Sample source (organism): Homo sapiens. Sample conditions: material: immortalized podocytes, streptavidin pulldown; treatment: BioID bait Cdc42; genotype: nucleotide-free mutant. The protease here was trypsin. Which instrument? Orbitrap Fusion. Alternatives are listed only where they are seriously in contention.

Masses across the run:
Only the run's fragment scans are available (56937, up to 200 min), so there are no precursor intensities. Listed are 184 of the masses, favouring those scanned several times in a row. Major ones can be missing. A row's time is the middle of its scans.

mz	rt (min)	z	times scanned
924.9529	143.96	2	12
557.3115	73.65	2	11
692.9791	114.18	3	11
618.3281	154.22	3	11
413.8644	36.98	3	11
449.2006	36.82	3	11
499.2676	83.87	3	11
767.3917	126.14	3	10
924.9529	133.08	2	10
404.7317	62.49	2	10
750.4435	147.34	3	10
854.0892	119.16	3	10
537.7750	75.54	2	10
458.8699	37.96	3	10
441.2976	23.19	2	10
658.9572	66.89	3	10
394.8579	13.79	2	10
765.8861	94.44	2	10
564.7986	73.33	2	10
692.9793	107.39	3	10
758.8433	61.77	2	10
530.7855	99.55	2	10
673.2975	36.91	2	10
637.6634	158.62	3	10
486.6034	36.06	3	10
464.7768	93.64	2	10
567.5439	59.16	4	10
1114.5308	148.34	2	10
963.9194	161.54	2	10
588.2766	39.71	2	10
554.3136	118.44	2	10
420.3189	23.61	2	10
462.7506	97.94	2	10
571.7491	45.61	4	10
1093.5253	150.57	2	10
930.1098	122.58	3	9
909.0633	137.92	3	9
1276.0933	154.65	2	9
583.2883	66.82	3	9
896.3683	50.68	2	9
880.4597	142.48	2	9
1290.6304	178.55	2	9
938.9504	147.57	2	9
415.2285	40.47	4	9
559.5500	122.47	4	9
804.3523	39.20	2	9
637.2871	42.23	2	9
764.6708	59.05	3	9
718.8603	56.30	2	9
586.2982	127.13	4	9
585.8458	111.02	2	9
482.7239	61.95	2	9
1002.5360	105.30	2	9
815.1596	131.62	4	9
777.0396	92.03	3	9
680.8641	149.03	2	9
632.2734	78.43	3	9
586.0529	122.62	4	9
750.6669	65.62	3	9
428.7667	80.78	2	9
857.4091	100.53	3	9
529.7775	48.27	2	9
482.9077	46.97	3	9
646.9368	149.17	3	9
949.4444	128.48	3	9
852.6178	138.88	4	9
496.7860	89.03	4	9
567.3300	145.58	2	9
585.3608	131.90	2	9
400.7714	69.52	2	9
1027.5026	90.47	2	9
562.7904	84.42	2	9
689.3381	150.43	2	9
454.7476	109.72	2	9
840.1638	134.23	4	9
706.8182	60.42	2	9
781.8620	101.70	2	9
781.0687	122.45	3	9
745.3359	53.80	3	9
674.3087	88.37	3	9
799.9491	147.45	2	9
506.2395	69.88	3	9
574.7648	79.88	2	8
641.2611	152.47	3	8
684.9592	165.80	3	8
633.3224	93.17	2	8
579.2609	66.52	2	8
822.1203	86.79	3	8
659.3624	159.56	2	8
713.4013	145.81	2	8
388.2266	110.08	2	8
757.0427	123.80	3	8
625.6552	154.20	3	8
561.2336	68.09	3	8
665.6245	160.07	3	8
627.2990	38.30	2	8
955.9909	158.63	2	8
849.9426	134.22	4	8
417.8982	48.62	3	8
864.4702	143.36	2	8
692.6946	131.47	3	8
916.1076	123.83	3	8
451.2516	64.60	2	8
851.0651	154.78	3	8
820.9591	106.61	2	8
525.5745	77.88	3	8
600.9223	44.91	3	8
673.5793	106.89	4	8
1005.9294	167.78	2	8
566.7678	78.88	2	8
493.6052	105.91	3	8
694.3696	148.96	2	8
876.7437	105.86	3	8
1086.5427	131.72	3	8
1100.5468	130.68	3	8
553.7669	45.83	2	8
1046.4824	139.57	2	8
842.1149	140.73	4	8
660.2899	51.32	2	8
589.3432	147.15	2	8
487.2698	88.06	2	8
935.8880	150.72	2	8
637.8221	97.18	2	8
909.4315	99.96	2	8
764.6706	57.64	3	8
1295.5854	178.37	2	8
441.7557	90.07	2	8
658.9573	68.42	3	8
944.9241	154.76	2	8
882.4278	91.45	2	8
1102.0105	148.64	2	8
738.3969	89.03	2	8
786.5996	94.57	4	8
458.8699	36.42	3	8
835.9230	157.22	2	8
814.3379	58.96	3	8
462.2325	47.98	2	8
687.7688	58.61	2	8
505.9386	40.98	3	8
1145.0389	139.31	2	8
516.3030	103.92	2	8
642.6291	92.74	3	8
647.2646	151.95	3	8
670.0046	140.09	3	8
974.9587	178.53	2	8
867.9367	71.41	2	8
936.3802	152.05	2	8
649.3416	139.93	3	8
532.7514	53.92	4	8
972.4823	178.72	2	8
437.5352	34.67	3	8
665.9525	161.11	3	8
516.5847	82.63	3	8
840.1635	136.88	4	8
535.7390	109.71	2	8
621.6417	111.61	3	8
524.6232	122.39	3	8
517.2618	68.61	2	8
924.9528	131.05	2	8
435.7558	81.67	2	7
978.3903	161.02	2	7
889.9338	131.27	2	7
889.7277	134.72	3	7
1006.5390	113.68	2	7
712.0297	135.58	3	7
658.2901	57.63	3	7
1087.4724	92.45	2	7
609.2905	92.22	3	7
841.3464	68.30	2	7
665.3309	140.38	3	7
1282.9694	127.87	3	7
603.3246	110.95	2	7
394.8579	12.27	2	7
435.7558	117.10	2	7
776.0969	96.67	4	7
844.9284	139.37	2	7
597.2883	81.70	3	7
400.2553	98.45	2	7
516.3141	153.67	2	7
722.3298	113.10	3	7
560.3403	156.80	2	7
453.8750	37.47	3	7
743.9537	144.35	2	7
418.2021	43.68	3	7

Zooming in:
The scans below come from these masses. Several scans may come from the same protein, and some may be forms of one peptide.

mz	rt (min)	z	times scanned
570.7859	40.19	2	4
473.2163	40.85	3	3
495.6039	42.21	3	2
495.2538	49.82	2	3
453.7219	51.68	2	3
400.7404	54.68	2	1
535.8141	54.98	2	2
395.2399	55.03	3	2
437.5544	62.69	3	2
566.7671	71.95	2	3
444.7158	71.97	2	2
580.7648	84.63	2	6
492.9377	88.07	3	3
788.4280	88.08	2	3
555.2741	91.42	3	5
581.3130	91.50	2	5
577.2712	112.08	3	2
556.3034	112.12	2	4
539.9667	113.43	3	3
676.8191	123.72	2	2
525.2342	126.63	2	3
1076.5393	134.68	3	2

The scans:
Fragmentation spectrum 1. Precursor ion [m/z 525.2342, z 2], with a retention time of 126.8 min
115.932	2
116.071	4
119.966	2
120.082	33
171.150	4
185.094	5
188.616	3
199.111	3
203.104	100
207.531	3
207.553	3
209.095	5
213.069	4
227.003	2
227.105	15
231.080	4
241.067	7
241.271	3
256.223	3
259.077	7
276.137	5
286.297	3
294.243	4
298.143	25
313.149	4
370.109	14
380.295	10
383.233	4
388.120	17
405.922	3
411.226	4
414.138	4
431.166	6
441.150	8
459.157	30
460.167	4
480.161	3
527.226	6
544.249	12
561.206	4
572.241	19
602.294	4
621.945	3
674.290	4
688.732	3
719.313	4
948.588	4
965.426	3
Best hit: C[+58.0055]PEAIFQPS
Probability correct: 50%
Alternatives: C[+58.0055]PEALFQPS, probability 50%
Fragment annotation (best match): 203.104 is y2, 259.077 is b2, 388.120 is b3, 459.157 is b4, 572.241 is b5, 719.313 is b6, 185.094 is y2-H2O, 313.149 is y3-H2O, 241.067 is b2-H2O, 370.109 is b3-H2O, 441.150 is b4-H2O, 231.080 is a2, 431.166 is a4, 544.249 is a5, 199.111 is int(PE-CO), 209.095 is int(PE-H2O), 227.105 is int(PE), 276.137 is int(FQ), 298.143 is int(PEA), 411.226 is int(PEAI), 120.082 is immonium F

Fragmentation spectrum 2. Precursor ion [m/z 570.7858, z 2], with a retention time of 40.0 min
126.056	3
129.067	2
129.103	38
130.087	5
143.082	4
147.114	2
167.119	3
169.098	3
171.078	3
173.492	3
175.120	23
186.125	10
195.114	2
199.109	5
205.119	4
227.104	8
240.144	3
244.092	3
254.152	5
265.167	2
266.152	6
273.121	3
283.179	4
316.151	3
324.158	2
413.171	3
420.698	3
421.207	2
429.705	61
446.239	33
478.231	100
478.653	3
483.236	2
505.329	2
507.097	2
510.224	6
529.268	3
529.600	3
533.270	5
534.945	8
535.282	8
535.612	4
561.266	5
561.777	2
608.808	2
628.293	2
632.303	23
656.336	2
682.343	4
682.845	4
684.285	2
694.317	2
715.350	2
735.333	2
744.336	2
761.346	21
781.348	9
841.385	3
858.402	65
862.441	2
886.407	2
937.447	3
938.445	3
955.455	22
Best hit: GKPPEADGVDR
Probability correct: 99%
Fragment annotation: 175.120 is y1, 446.239 is y4, 561.266 is y5, 632.303 is y6, 761.346 is y7, 858.402 is y8, 429.705 is y8²⁺, 955.455 is y9, 478.231 is y9²⁺, 186.125 is b2, 283.179 is b3, 273.121 is y2-NH3, 420.698 is y8-H2O²⁺, 937.447 is y9-H2O, 533.270 is y10-H2O²⁺, 169.098 is b2-NH3, 265.167 is b3-H2O, 266.152 is b3-NH3, 735.333 is b8-NH3, 167.119 is int(PP-CO), 195.114 is int(PP), 199.109 is int(PE-CO), 227.104 is int(PE), 244.092 is int(ADG), 324.158 is int(PPE), 413.171 is int(PEAD), 510.224 is int(PPEAD), 938.445 is y9-H2O iso1

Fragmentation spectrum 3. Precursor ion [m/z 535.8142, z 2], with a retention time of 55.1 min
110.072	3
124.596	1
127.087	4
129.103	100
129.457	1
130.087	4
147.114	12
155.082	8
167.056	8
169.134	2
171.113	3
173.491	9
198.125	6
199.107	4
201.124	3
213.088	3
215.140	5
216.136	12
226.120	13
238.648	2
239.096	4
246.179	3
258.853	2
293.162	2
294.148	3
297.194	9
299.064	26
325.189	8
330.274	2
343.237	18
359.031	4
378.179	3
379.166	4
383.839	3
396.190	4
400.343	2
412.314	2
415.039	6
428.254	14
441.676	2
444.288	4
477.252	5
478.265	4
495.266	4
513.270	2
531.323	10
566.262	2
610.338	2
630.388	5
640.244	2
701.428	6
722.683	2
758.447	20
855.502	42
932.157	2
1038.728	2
Best hit: SKPGAVSTPVK
Probability correct: 99%
Fragment annotation: 147.114 is y1, 246.179 is y2, 343.237 is y3, 444.288 is y4, 531.323 is y5, 630.388 is y6, 701.428 is y7, 758.447 is y8, 855.502 is y9, 428.254 is y9²⁺, 216.136 is b2, 129.103 is y1-H2O, 130.087 is y1-NH3, 198.125 is b2-H2O, 199.107 is b2-NH3, 226.120 is int(PGA), 325.189 is int(PGAV), 513.270 is int(PGAVST)

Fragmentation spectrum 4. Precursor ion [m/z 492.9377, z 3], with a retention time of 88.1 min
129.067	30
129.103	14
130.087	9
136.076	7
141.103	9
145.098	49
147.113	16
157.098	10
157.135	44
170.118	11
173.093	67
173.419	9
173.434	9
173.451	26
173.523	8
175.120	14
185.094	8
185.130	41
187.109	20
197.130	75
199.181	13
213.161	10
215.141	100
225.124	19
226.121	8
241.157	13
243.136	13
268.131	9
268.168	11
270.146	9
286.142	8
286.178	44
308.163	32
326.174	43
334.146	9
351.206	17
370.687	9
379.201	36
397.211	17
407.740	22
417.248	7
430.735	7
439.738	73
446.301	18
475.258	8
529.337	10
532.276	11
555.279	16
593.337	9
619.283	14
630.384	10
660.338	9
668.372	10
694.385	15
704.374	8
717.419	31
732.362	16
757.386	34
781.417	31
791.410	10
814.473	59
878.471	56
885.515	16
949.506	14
Best hit: EITALAPSTM[+15.9949]K[+58.0055]IK
Probability correct: 75%
Fragment annotation: 147.113 is y1, 446.301 is y3, 593.337 is y4, 694.385 is y5, 781.417 is y6, 878.471 is y7, 439.738 is y7²⁺, 949.506 is y8, 475.258 is y8²⁺, 243.136 is b2, 129.103 is y1-H2O, 130.087 is y1-NH3, 529.337 is y4-CH4SO, 630.384 is y5-CH4SO, 717.419 is y6-CH4SO, 814.473 is y7-CH4SO, 407.740 is y7-CH4SO²⁺, 430.735 is y7-H2O²⁺, 885.515 is y8-CH4SO, 225.124 is b2-H2O, 326.174 is b3-H2O, 397.211 is b4-H2O, 215.141 is a2, 268.131 is int(PST-H2O), 268.168 is int(ITA-H2O), 286.142 is int(PST), 286.178 is int(ITA), 619.283 is int(PSTM[+15.9949]K[+58.0055]), 732.362 is int(PSTM[+15.9949]K[+58.0055]I)

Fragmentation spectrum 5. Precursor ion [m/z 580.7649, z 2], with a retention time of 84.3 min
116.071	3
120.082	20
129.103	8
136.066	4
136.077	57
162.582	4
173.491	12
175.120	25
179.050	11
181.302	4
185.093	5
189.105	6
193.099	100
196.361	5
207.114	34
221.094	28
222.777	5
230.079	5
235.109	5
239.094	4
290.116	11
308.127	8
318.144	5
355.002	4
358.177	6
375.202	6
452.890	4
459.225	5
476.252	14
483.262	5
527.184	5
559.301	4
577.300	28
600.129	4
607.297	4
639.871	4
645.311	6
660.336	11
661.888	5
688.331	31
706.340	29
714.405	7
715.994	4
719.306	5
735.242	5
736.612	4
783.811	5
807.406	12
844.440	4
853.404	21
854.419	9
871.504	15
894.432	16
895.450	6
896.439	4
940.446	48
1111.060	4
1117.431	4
Best hit: GYSFT[+27.9949]TTAER
Probability correct: 90%
Fragment annotation: 175.120 is y1, 375.202 is y3, 476.252 is y4, 577.300 is y5, 706.340 is y6, 853.404 is y7, 940.446 is y8, 221.094 is b2, 308.127 is b3, 358.177 is y3-NH3, 459.225 is y4-NH3, 688.331 is y6-H2O, 290.116 is b3-H2O, 193.099 is a2, 207.114 is int(SF-CO), 235.109 is int(SF), 120.082 is immonium F, 136.077 is immonium Y

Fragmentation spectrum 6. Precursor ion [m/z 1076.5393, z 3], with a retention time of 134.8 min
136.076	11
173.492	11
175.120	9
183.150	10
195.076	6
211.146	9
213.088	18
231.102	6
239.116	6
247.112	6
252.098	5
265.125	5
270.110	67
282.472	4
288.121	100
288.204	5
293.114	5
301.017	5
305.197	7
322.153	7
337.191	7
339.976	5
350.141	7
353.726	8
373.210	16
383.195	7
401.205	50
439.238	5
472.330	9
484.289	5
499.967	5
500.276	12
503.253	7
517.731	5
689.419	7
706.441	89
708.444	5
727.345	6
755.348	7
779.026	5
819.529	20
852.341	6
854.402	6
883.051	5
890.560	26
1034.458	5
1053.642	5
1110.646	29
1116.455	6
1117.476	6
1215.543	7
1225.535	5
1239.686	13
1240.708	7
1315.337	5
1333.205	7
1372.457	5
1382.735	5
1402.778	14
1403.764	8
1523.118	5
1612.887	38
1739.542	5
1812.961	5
Best hit: [+27.9949]-TTGIVM[+15.9949]DSGDGVTHTVPIYEGYALPHAILR
Probability correct: 40%
Fragment annotation: 175.120 is y1, 288.204 is y2, 472.330 is y4, 305.197 is y5²⁺, 706.441 is y6, 353.726 is y6²⁺, 819.529 is y7, 890.560 is y8, 1053.642 is y9, 1110.646 is y10, 1239.686 is y11, 1402.778 is y12, 1612.887 is y14, 231.102 is b2, 288.121 is b3, 401.205 is b4, 500.276 is b5, 689.419 is y6-NH3, 213.088 is b2-H2O, 270.110 is b3-H2O, 383.195 is b4-H2O, 373.210 is a4, 183.150 is int(PI-CO), 211.146 is int(PI), 239.116 is int(TH), 247.112 is int(VM[+15.9949]), 293.114 is int(YE), 503.253 is int(PIYE), 136.076 is immonium Y

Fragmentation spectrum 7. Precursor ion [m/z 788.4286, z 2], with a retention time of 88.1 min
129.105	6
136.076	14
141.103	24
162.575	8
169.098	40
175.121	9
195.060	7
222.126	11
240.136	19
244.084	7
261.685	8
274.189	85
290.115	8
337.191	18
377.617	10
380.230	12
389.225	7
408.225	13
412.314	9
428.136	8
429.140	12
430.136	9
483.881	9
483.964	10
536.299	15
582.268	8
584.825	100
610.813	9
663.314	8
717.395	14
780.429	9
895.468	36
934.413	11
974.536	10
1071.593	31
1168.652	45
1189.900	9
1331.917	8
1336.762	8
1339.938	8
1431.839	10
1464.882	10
Best hit: APAPAPPGTVTQVDVR
Probability correct: 99%
Fragment annotation: 175.121 is y1, 274.189 is y2, 717.395 is y6, 974.536 is y9, 1071.593 is y10, 536.299 is y10²⁺, 1168.652 is y11, 584.825 is y11²⁺, 169.098 is b2, 240.136 is b3, 337.191 is b4, 408.225 is b5, 222.126 is b3-H2O, 141.103 is a2, 380.230 is a5

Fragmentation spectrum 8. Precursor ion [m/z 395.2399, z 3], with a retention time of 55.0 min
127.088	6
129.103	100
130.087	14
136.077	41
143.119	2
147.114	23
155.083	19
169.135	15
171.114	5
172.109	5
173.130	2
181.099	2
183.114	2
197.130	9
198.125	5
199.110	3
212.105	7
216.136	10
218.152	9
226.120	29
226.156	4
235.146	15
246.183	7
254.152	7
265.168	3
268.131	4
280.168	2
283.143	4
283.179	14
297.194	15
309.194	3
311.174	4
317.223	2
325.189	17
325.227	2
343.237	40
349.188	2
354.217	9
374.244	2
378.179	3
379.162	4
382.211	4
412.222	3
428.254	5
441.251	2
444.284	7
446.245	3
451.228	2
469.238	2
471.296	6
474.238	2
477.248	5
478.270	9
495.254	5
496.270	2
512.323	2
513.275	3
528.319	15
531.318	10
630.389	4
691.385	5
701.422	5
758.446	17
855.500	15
Compared with scan 3, this peptide measures about 113.08 Da heavier. Recurring here: that scan's y3, y4, y5, y6, y7, y8, y9 and y9²⁺.
Best hit: ISKPGAVSTPVK
Probability correct: 99%
Fragment annotation: 147.114 is y1, 246.183 is y2, 343.237 is y3, 444.284 is y4, 531.318 is y5, 630.389 is y6, 701.422 is y7, 758.446 is y8, 855.500 is y9, 428.254 is y9²⁺, 129.103 is y1-H2O, 130.087 is y1-NH3, 325.227 is y3-H2O, 183.114 is b2-H2O, 173.130 is a2, 226.120 is int(PGA), 283.179 is int(KPG), 325.189 is int(PGAV), 354.217 is int(KPGA), 412.222 is int(PGAVS), 513.275 is int(PGAVST)
Probably mixed in: VYGPGVAK [z=2] - 218.152 is y2, 317.223 is y3, 374.244 is y4, 471.296 is y5, 474.238 is b5, 528.319 is y6, 691.385 is y7

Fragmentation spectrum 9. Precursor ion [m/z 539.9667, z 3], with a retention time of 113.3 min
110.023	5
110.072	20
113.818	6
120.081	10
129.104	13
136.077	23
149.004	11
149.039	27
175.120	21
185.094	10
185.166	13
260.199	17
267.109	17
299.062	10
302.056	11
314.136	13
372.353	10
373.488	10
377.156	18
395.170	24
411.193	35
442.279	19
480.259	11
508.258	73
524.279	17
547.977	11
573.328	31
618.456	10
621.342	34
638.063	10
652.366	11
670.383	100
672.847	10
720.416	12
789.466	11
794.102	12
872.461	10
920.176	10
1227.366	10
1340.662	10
Best hit: HEQILVLDPPTDLK
Probability correct: 99%
Fragment annotation: 260.199 is y2, 573.328 is y5, 670.383 is y6, 267.109 is b2, 395.170 is b3, 508.258 is b4, 621.342 is b5, 720.416 is b6, 129.104 is y1-H2O, 652.366 is y6-H2O, 377.156 is b3-H2O, 480.259 is a4, 314.136 is int(PTD), 411.193 is int(DPPT), 524.279 is int(PPTDL), 110.072 is immonium H

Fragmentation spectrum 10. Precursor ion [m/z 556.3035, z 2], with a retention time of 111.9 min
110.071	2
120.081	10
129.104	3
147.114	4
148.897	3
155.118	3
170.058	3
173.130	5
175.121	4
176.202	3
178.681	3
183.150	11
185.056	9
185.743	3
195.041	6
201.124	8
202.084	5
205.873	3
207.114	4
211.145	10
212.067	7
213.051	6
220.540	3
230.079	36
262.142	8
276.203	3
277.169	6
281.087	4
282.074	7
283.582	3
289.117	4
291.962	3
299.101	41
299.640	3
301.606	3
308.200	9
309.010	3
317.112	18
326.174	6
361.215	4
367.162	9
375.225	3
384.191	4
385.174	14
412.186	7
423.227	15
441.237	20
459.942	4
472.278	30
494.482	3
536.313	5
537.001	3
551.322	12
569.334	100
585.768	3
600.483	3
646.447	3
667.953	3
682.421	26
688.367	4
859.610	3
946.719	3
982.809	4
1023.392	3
Best hit: DNSILPPLDK
Probability correct: 99%
Fragment annotation: 147.114 is y1, 262.142 is y2, 375.225 is y3, 472.278 is y4, 569.334 is y5, 682.421 is y6, 230.079 is b2, 317.112 is b3, 129.104 is y1-H2O, 551.322 is y5-H2O, 212.067 is b2-H2O, 213.051 is b2-NH3, 299.101 is b3-H2O, 412.186 is b4-H2O, 202.084 is a2, 289.117 is a3, 173.130 is int(SI-CO), 183.150 is int(LP-CO), 201.124 is int(SI), 211.145 is int(LP), 308.200 is int(LPP), 326.174 is int(PLD), 423.227 is int(PPLD)

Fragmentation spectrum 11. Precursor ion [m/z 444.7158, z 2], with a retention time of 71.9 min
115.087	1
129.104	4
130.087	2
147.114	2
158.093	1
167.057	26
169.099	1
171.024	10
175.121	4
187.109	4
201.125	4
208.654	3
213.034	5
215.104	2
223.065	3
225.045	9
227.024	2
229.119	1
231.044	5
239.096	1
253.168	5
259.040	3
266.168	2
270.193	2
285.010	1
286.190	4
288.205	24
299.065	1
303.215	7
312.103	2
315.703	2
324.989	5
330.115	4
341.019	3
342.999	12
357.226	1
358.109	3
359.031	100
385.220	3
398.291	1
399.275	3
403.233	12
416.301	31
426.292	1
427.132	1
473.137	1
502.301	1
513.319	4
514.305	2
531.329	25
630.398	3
Best hit: C[+58.0055]D[-18.0106]VDIRK
Probability correct: 90%
Fragment annotation: 147.114 is y1, 303.215 is y2, 416.301 is y3, 531.329 is y4, 266.168 is y4²⁺, 630.398 is y5, 315.703 is y5²⁺, 259.040 is b2, 358.109 is b3, 473.137 is b4, 129.104 is y1-H2O, 130.087 is y1-NH3, 286.190 is y2-NH3, 398.291 is y3-H2O, 399.275 is y3-NH3, 513.319 is y4-H2O, 514.305 is y4-NH3, 231.044 is a2, 330.115 is a3, 385.220 is int(DIR)

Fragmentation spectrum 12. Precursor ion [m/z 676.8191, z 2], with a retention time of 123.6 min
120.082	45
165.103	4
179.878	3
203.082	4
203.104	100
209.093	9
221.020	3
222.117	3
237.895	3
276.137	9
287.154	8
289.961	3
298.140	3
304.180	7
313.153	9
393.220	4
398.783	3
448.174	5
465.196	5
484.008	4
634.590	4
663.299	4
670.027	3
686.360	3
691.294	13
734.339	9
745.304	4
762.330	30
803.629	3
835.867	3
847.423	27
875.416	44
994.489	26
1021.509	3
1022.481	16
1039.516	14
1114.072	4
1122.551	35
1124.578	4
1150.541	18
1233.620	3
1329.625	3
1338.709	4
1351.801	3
Best hit: FRC[+58.0055]PEAIFQPS
Probability correct: 50%
Alternatives: FRC[+58.0055]PEALFQPS, probability 50%
Fragment annotation (best match): 203.104 is y2, 304.180 is b2, 465.196 is b3, 691.294 is b5, 762.330 is b6, 875.416 is b7, 1022.481 is b8, 1150.541 is b9, 313.153 is y3-H2O, 287.154 is b2-NH3, 745.304 is b6-NH3, 663.299 is a5, 734.339 is a6, 847.423 is a7, 994.489 is a8, 1122.551 is a9, 276.137 is int(FQ), 298.140 is int(PEA), 686.360 is int(PEAIFQ), 120.082 is immonium F

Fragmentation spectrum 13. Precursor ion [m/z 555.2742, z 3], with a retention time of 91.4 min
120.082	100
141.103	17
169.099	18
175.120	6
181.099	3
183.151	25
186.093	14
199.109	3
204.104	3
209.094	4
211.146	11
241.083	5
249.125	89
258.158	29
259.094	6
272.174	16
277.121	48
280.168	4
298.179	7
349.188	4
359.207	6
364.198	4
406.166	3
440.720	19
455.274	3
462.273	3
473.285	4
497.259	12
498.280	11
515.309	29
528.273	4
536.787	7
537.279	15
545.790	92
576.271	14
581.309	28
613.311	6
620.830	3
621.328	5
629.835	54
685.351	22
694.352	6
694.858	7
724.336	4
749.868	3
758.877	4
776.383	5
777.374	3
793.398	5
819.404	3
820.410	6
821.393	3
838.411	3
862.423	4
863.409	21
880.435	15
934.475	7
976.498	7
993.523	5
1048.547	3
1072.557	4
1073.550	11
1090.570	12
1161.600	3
Best hit: FEEPAPLSYDSRPR
Probability correct: 99%
Fragment annotation: 175.120 is y1, 272.174 is y2, 515.309 is y4, 258.158 is y4²⁺, 793.398 is y6, 880.435 is y7, 440.720 is y7²⁺, 993.523 is y8, 497.259 is y8²⁺, 1090.570 is y9, 545.790 is y9²⁺, 1161.600 is y10, 581.309 is y10²⁺, 629.835 is y11²⁺, 694.352 is y12²⁺, 758.877 is y13²⁺, 277.121 is b2, 406.166 is b3, 498.280 is y4-NH3, 613.311 is y5-NH3, 862.423 is y7-H2O, 863.409 is y7-NH3, 976.498 is y8-NH3, 1072.557 is y9-H2O, 1073.550 is y9-NH3, 536.787 is y9-H2O²⁺, 537.279 is y9-NH3²⁺, 620.830 is y11-H2O²⁺, 621.328 is y11-NH3²⁺, 685.351 is y12-H2O²⁺, 749.868 is y13-H2O²⁺, 249.125 is a2, 141.103 is int(PA-CO), 169.099 is int(PA), 183.151 is int(PL-CO), 211.146 is int(PL), 241.083 is int(EE-H2O), 259.094 is int(EE), 280.168 is int(PLS-H2O), 298.179 is int(PLS), 576.271 is int(PLSYD), 120.082 is immonium F, 694.858 is y12²⁺ iso1

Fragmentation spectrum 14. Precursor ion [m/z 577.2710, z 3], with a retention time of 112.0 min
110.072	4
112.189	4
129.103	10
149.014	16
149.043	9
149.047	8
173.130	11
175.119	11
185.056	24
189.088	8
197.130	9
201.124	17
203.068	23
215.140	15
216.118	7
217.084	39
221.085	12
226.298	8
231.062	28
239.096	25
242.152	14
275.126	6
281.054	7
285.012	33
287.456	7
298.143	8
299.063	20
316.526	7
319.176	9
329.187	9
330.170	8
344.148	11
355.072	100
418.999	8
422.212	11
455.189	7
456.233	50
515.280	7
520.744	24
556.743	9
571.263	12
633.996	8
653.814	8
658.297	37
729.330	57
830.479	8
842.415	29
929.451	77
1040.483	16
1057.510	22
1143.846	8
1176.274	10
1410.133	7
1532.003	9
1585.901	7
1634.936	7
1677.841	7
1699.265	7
Best hit: DDISEIQSLASDHSGR
Probability correct: 99%
Fragment annotation: 175.119 is y1, 319.176 is y3, 456.233 is y4, 571.263 is y5, 658.297 is y6, 729.330 is y7, 842.415 is y8, 929.451 is y9, 1057.510 is y10, 231.062 is b2, 344.148 is b3, 1040.483 is y10-NH3, 520.744 is y10-NH3²⁺, 203.068 is a2, 173.130 is int(IS-CO), 189.088 is int(SE-CO), 201.124 is int(IS), 217.084 is int(SE), 242.152 is int(IQ), 329.187 is int(IQS), 330.170 is int(ISE), 110.072 is immonium H

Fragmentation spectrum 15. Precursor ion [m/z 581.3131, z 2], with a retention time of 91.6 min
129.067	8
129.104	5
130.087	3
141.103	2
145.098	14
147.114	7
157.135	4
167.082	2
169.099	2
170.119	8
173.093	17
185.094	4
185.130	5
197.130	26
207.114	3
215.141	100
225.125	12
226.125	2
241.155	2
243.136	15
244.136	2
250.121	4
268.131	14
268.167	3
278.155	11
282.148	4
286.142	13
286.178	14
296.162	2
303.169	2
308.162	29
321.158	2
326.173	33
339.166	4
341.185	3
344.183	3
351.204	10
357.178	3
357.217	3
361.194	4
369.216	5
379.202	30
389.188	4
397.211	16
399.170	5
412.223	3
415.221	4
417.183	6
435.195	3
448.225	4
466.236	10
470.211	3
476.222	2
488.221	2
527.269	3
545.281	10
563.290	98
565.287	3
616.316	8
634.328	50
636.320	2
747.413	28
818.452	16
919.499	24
Best hit: EITALAPSTMK
Probability correct: 99%
Fragment annotation: 147.114 is y1, 278.155 is y2, 379.202 is y3, 466.236 is y4, 563.290 is y5, 282.148 is y5²⁺, 634.328 is y6, 747.413 is y7, 818.452 is y8, 919.499 is y9, 243.136 is b2, 344.183 is b3, 415.221 is b4, 129.104 is y1-H2O, 130.087 is y1-NH3, 361.194 is y3-H2O, 448.225 is y4-H2O, 545.281 is y5-H2O, 616.316 is y6-H2O, 225.125 is b2-H2O, 326.173 is b3-H2O, 397.211 is b4-H2O, 215.141 is a2, 141.103 is int(AP-CO), 145.098 is int(TA-CO), 157.135 is int(AL-CO), 167.082 is int(PS-H2O), 169.099 is int(AP), 173.093 is int(TA), 185.094 is int(PS), 185.130 is int(AL), 268.131 is int(PST-H2O), 268.167 is int(ITA-H2O), 286.142 is int(PST), 286.178 is int(ITA), 357.178 is int(APST), 357.217 is int(TALA), 369.216 is int(LAPS), 417.183 is int(PSTM)

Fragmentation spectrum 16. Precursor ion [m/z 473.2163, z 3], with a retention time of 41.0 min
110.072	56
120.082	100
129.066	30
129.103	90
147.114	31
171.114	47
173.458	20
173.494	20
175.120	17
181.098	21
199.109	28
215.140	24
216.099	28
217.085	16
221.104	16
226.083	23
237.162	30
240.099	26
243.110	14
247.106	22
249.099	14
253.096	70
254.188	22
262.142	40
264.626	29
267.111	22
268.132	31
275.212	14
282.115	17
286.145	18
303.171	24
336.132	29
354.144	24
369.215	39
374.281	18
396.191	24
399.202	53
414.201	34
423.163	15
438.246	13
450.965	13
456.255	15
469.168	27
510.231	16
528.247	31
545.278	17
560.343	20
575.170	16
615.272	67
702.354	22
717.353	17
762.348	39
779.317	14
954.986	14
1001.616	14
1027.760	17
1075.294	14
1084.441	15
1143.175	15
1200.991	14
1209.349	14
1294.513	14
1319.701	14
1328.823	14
Best hit: PTSQNQFSEHDK
Probability correct: 99%
Fragment annotation: 147.114 is y1, 262.142 is y2, 399.202 is y3, 264.626 is y4²⁺, 615.272 is y5, 762.348 is y6, 199.109 is b2, 286.145 is b3, 414.201 is b4, 528.247 is b5, 129.103 is y1-H2O, 181.098 is b2-H2O, 268.132 is b3-H2O, 396.191 is b4-H2O, 510.231 is b5-H2O, 171.114 is a2, 336.132 is int(SEH-H2O), 354.144 is int(SEH), 469.168 is int(SEHD), 110.072 is immonium H, 120.082 is immonium F

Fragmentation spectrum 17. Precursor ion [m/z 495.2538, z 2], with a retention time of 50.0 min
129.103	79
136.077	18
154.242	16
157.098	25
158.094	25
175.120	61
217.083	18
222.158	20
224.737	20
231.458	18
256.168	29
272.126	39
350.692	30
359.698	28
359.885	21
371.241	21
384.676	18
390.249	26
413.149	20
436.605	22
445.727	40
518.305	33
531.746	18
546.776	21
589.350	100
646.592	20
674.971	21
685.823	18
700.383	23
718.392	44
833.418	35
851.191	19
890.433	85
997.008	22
Best hit: VGDEAQSKR
Probability correct: 99%
Fragment annotation: 175.120 is y1, 390.249 is y3, 518.305 is y4, 589.350 is y5, 718.392 is y6, 359.698 is y6²⁺, 833.418 is y7, 890.433 is y8, 445.727 is y8²⁺, 157.098 is b2, 272.126 is b3, 158.094 is y1-NH3, 700.383 is y6-H2O, 350.692 is y6-H2O²⁺, 129.103 is a2

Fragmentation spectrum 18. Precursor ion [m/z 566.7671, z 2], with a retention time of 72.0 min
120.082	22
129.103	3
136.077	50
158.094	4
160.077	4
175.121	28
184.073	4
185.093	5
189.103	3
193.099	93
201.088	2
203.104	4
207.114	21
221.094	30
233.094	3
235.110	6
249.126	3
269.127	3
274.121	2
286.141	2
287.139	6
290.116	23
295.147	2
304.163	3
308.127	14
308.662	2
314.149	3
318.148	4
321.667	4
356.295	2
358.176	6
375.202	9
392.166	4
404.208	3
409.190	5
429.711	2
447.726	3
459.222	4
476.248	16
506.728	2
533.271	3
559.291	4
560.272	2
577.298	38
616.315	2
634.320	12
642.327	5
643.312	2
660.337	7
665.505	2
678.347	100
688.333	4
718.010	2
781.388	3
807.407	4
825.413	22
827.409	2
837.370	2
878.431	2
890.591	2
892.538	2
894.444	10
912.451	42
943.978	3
Relative to scan 5, the neutral mass is about 28.00 Da lighter. The peaks in common include that scan's b2, b3, y1, y3, y4 and y5. Shifted by that mass: that scan's y6 to 678.347, y7 to 825.413, y8 to 912.451.
Best hit: GYSFTTTAER
Probability correct: 99%
Fragment annotation: 175.121 is y1, 304.163 is y2, 375.202 is y3, 476.248 is y4, 577.298 is y5, 678.347 is y6, 825.413 is y7, 912.451 is y8, 221.094 is b2, 308.127 is b3, 158.094 is y1-NH3, 287.139 is y2-NH3, 358.176 is y3-NH3, 459.222 is y4-NH3, 559.291 is y5-H2O, 560.272 is y5-NH3, 660.337 is y6-H2O, 807.407 is y7-H2O, 404.208 is y7-H2O²⁺, 894.444 is y8-H2O, 447.726 is y8-H2O²⁺, 290.116 is b3-H2O, 193.099 is a2, 185.093 is int(TT-H2O), 201.088 is int(AE), 203.104 is int(TT), 207.114 is int(SF-CO), 235.110 is int(SF), 249.126 is int(FT), 120.082 is immonium F, 136.077 is immonium Y

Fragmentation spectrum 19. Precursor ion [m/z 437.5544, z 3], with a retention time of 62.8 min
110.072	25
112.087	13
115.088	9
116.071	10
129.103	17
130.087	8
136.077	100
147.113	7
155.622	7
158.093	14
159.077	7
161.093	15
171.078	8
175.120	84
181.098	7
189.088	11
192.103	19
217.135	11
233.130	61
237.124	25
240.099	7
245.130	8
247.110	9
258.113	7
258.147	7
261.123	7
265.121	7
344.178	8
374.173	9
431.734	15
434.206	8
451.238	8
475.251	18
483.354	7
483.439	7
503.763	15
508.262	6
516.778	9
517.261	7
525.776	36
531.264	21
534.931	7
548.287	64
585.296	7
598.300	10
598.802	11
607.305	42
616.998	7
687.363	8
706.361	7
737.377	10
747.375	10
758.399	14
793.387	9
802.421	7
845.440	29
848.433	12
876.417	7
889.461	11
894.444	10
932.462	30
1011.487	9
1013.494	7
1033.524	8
Best hit: PYTSSARPFER
Probability correct: 99%
Fragment annotation: 175.120 is y1, 451.238 is y3, 548.287 is y4, 431.734 is y7²⁺, 475.251 is y8²⁺, 525.776 is y9²⁺, 607.305 is y10²⁺, 261.123 is b2, 158.093 is y1-NH3, 434.206 is y3-NH3, 531.264 is y4-NH3, 687.363 is y5-NH3, 344.178 is y5-NH3²⁺, 758.399 is y6-NH3, 845.440 is y7-NH3, 932.462 is y8-NH3, 1033.524 is y9-NH3, 516.778 is y9-H2O²⁺, 517.261 is y9-NH3²⁺, 598.300 is y10-H2O²⁺, 598.802 is y10-NH3²⁺, 233.130 is a2, 159.077 is int(SA), 161.093 is int(TS-CO), 171.078 is int(TS-H2O), 189.088 is int(TS), 217.135 is int(PF-CO), 237.124 is int(YT-CO), 245.130 is int(PF), 247.110 is int(YT-H2O), 265.121 is int(YT), 374.173 is int(PFE), 112.087 is immonium R-NH3, 136.077 is immonium Y

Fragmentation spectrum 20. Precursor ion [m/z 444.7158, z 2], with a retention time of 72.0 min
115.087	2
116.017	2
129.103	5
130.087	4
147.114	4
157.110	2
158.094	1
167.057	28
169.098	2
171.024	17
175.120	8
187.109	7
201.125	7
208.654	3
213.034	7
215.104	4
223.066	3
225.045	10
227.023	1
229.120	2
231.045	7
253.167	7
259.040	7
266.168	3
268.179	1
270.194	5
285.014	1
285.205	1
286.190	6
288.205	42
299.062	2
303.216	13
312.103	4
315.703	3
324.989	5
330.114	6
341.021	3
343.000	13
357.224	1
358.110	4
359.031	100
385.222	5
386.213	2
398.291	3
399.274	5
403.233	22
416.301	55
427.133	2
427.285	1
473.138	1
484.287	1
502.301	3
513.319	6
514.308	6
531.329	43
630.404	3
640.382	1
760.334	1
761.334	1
Same precursor as scan 11 and at about the same time. Shared peaks include that scan's b4, y1, y2, y3, y4, y4²⁺, y5 and y5²⁺.
Best hit: C[+58.0055]D[-18.0106]VDIRK
Probability correct: 90%
Fragment annotation: 147.114 is y1, 303.216 is y2, 416.301 is y3, 531.329 is y4, 266.168 is y4²⁺, 630.404 is y5, 315.703 is y5²⁺, 259.040 is b2, 358.110 is b3, 473.138 is b4, 129.103 is y1-H2O, 130.087 is y1-NH3, 285.205 is y2-H2O, 286.190 is y2-NH3, 398.291 is y3-H2O, 399.274 is y3-NH3, 513.319 is y4-H2O, 231.045 is a2, 330.114 is a3, 385.222 is int(DIR)

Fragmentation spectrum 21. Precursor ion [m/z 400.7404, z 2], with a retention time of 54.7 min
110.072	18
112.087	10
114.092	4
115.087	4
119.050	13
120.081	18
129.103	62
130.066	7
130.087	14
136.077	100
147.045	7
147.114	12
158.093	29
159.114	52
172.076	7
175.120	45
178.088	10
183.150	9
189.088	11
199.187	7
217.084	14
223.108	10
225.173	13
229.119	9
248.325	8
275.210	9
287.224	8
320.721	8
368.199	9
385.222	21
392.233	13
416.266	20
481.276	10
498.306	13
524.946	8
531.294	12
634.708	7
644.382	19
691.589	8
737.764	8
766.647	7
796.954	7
Best hit: RLDLAGR
Probability correct: 80%
Fragment annotation: 175.120 is y1, 416.266 is y4, 531.294 is y5, 644.382 is y6, 385.222 is b3, 498.306 is b4, 158.093 is y1-NH3, 368.199 is b3-NH3, 481.276 is b4-NH3, 392.233 is prec-NH3²⁺, 112.087 is immonium R-NH3

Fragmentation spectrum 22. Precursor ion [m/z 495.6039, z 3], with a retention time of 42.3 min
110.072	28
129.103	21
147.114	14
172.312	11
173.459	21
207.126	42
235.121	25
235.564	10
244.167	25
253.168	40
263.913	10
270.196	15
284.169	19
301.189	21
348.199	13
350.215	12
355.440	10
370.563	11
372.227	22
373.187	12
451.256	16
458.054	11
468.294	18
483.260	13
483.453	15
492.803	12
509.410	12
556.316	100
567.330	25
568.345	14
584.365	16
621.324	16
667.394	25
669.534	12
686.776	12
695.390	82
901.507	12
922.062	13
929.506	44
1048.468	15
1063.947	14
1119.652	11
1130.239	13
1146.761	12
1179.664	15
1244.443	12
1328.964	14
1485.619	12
Best hit: LRPEAQPHPSAGPK
Probability correct: 99%
Fragment annotation: 147.114 is y1, 244.167 is y2, 301.189 is y3, 372.227 is y4, 556.316 is y6, 270.196 is b2, 567.330 is b5, 284.169 is b5²⁺, 695.390 is b6, 348.199 is b6²⁺, 929.506 is b8, 621.324 is b12²⁺, 129.103 is y1-H2O, 253.168 is b2-NH3, 667.394 is a6, 901.507 is a8, 207.126 is int(PH-CO), 235.121 is int(PH), 110.072 is immonium H

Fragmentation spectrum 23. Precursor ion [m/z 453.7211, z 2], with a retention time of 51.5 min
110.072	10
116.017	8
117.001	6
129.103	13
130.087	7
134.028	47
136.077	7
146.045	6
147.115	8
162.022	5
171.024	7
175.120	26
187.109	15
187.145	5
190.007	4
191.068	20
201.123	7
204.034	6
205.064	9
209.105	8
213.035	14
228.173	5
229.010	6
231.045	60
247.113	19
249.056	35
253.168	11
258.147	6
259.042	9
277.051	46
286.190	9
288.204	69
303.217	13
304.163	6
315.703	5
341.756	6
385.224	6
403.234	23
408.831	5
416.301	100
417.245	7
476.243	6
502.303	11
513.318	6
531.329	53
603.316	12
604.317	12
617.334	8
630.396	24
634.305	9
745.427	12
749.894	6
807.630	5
Compared with scan 11, this peptide measures about 18.01 Da heavier. The peaks in common include scan 11's y1, y2, y3, y4, y5 and y5²⁺. Moved by the same mass: that scan's b2 to 277.051.
Best hit: C[+58.0055]DVDIRK
Probability correct: 99%
Fragment annotation: 147.115 is y1, 303.217 is y2, 416.301 is y3, 531.329 is y4, 630.396 is y5, 315.703 is y5²⁺, 745.427 is y6, 277.051 is b2, 129.103 is y1-H2O, 130.087 is y1-NH3, 286.190 is y2-NH3, 513.318 is y4-H2O, 259.042 is b2-H2O, 134.028 is a1, 249.056 is a2, 385.224 is int(DIR)

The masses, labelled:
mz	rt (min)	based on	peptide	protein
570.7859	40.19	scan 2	GKPPEADGVDR	TJP1
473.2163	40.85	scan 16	PTSQNQFSEHDK	TJP1
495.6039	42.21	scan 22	LRPEAQPHPSAGPK	TJP1
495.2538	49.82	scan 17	VGDEAQSKR	ACTG1 (or a close relative)
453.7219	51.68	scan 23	C[+58.0055]DVDIRK	ACTG1 (or a close relative)
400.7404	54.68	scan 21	RLDLAGR (uncertain)	ACTG1 (or a close relative), if the peptide is right
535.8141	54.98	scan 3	SKPGAVSTPVK	TJP1
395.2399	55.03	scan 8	ISKPGAVSTPVK	TJP1
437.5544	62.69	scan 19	PYTSSARPFER	TJP1
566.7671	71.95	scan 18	GYSFTTTAER	ACTG1 (or a close relative)
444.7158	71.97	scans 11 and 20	C[+58.0055]D[-18.0106]VDIRK	ACTG1 (or a close relative)
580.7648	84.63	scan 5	GYSFT[+27.9949]TTAER	ACTG1 (or a close relative)
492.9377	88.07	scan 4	EITALAPSTM[+15.9949]K[+58.0055]IK (uncertain)	ACTG1 (or a close relative), if the peptide is right
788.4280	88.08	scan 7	APAPAPPGTVTQVDVR	EPS8
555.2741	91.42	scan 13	FEEPAPLSYDSRPR	TJP1
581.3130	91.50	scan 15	EITALAPSTMK	ACTG1 (or a close relative)
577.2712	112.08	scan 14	DDISEIQSLASDHSGR	TJP1
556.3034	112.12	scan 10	DNSILPPLDK	TJP1
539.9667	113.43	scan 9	HEQILVLDPPTDLK	VAPA
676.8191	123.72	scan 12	FRC[+58.0055]PEAIFQPS (I or L uncertain)	ACTG1 (or a close relative)
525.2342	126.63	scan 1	C[+58.0055]PEAIFQPS (I or L uncertain)	ACTG1 (or a close relative)
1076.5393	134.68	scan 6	[+27.9949]-TTGIVM[+15.9949]DSGDGVTHTVPIYEGYALPHAILR (only a guess)	ACTG1 (or a close relative), if the peptide is right

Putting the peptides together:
- Scans 1, 5, 11, 12, 15, 17, 18, 20 and 23: 6 peptides of Actin, cytoplasmic 2 (ACTG1, P63261). These scans cover residues 54-62, 197-206, 255-265, 285-291 and 316-326 of its 375 residues. Each could also come from a close relative. Scans 4, 6 and 21 may belong here too.
- Scans 2, 3, 8, 10, 13, 14, 16, 19 and 22: 9 peptides of Tight junction protein 1 (TJP1, Q07157). These scans cover residues 287-302, 346-357, 1132-1145, 1171-1184, 1310-1321, 1402-1412, 1531-1541 and 1678-1687 of its 1748 residues.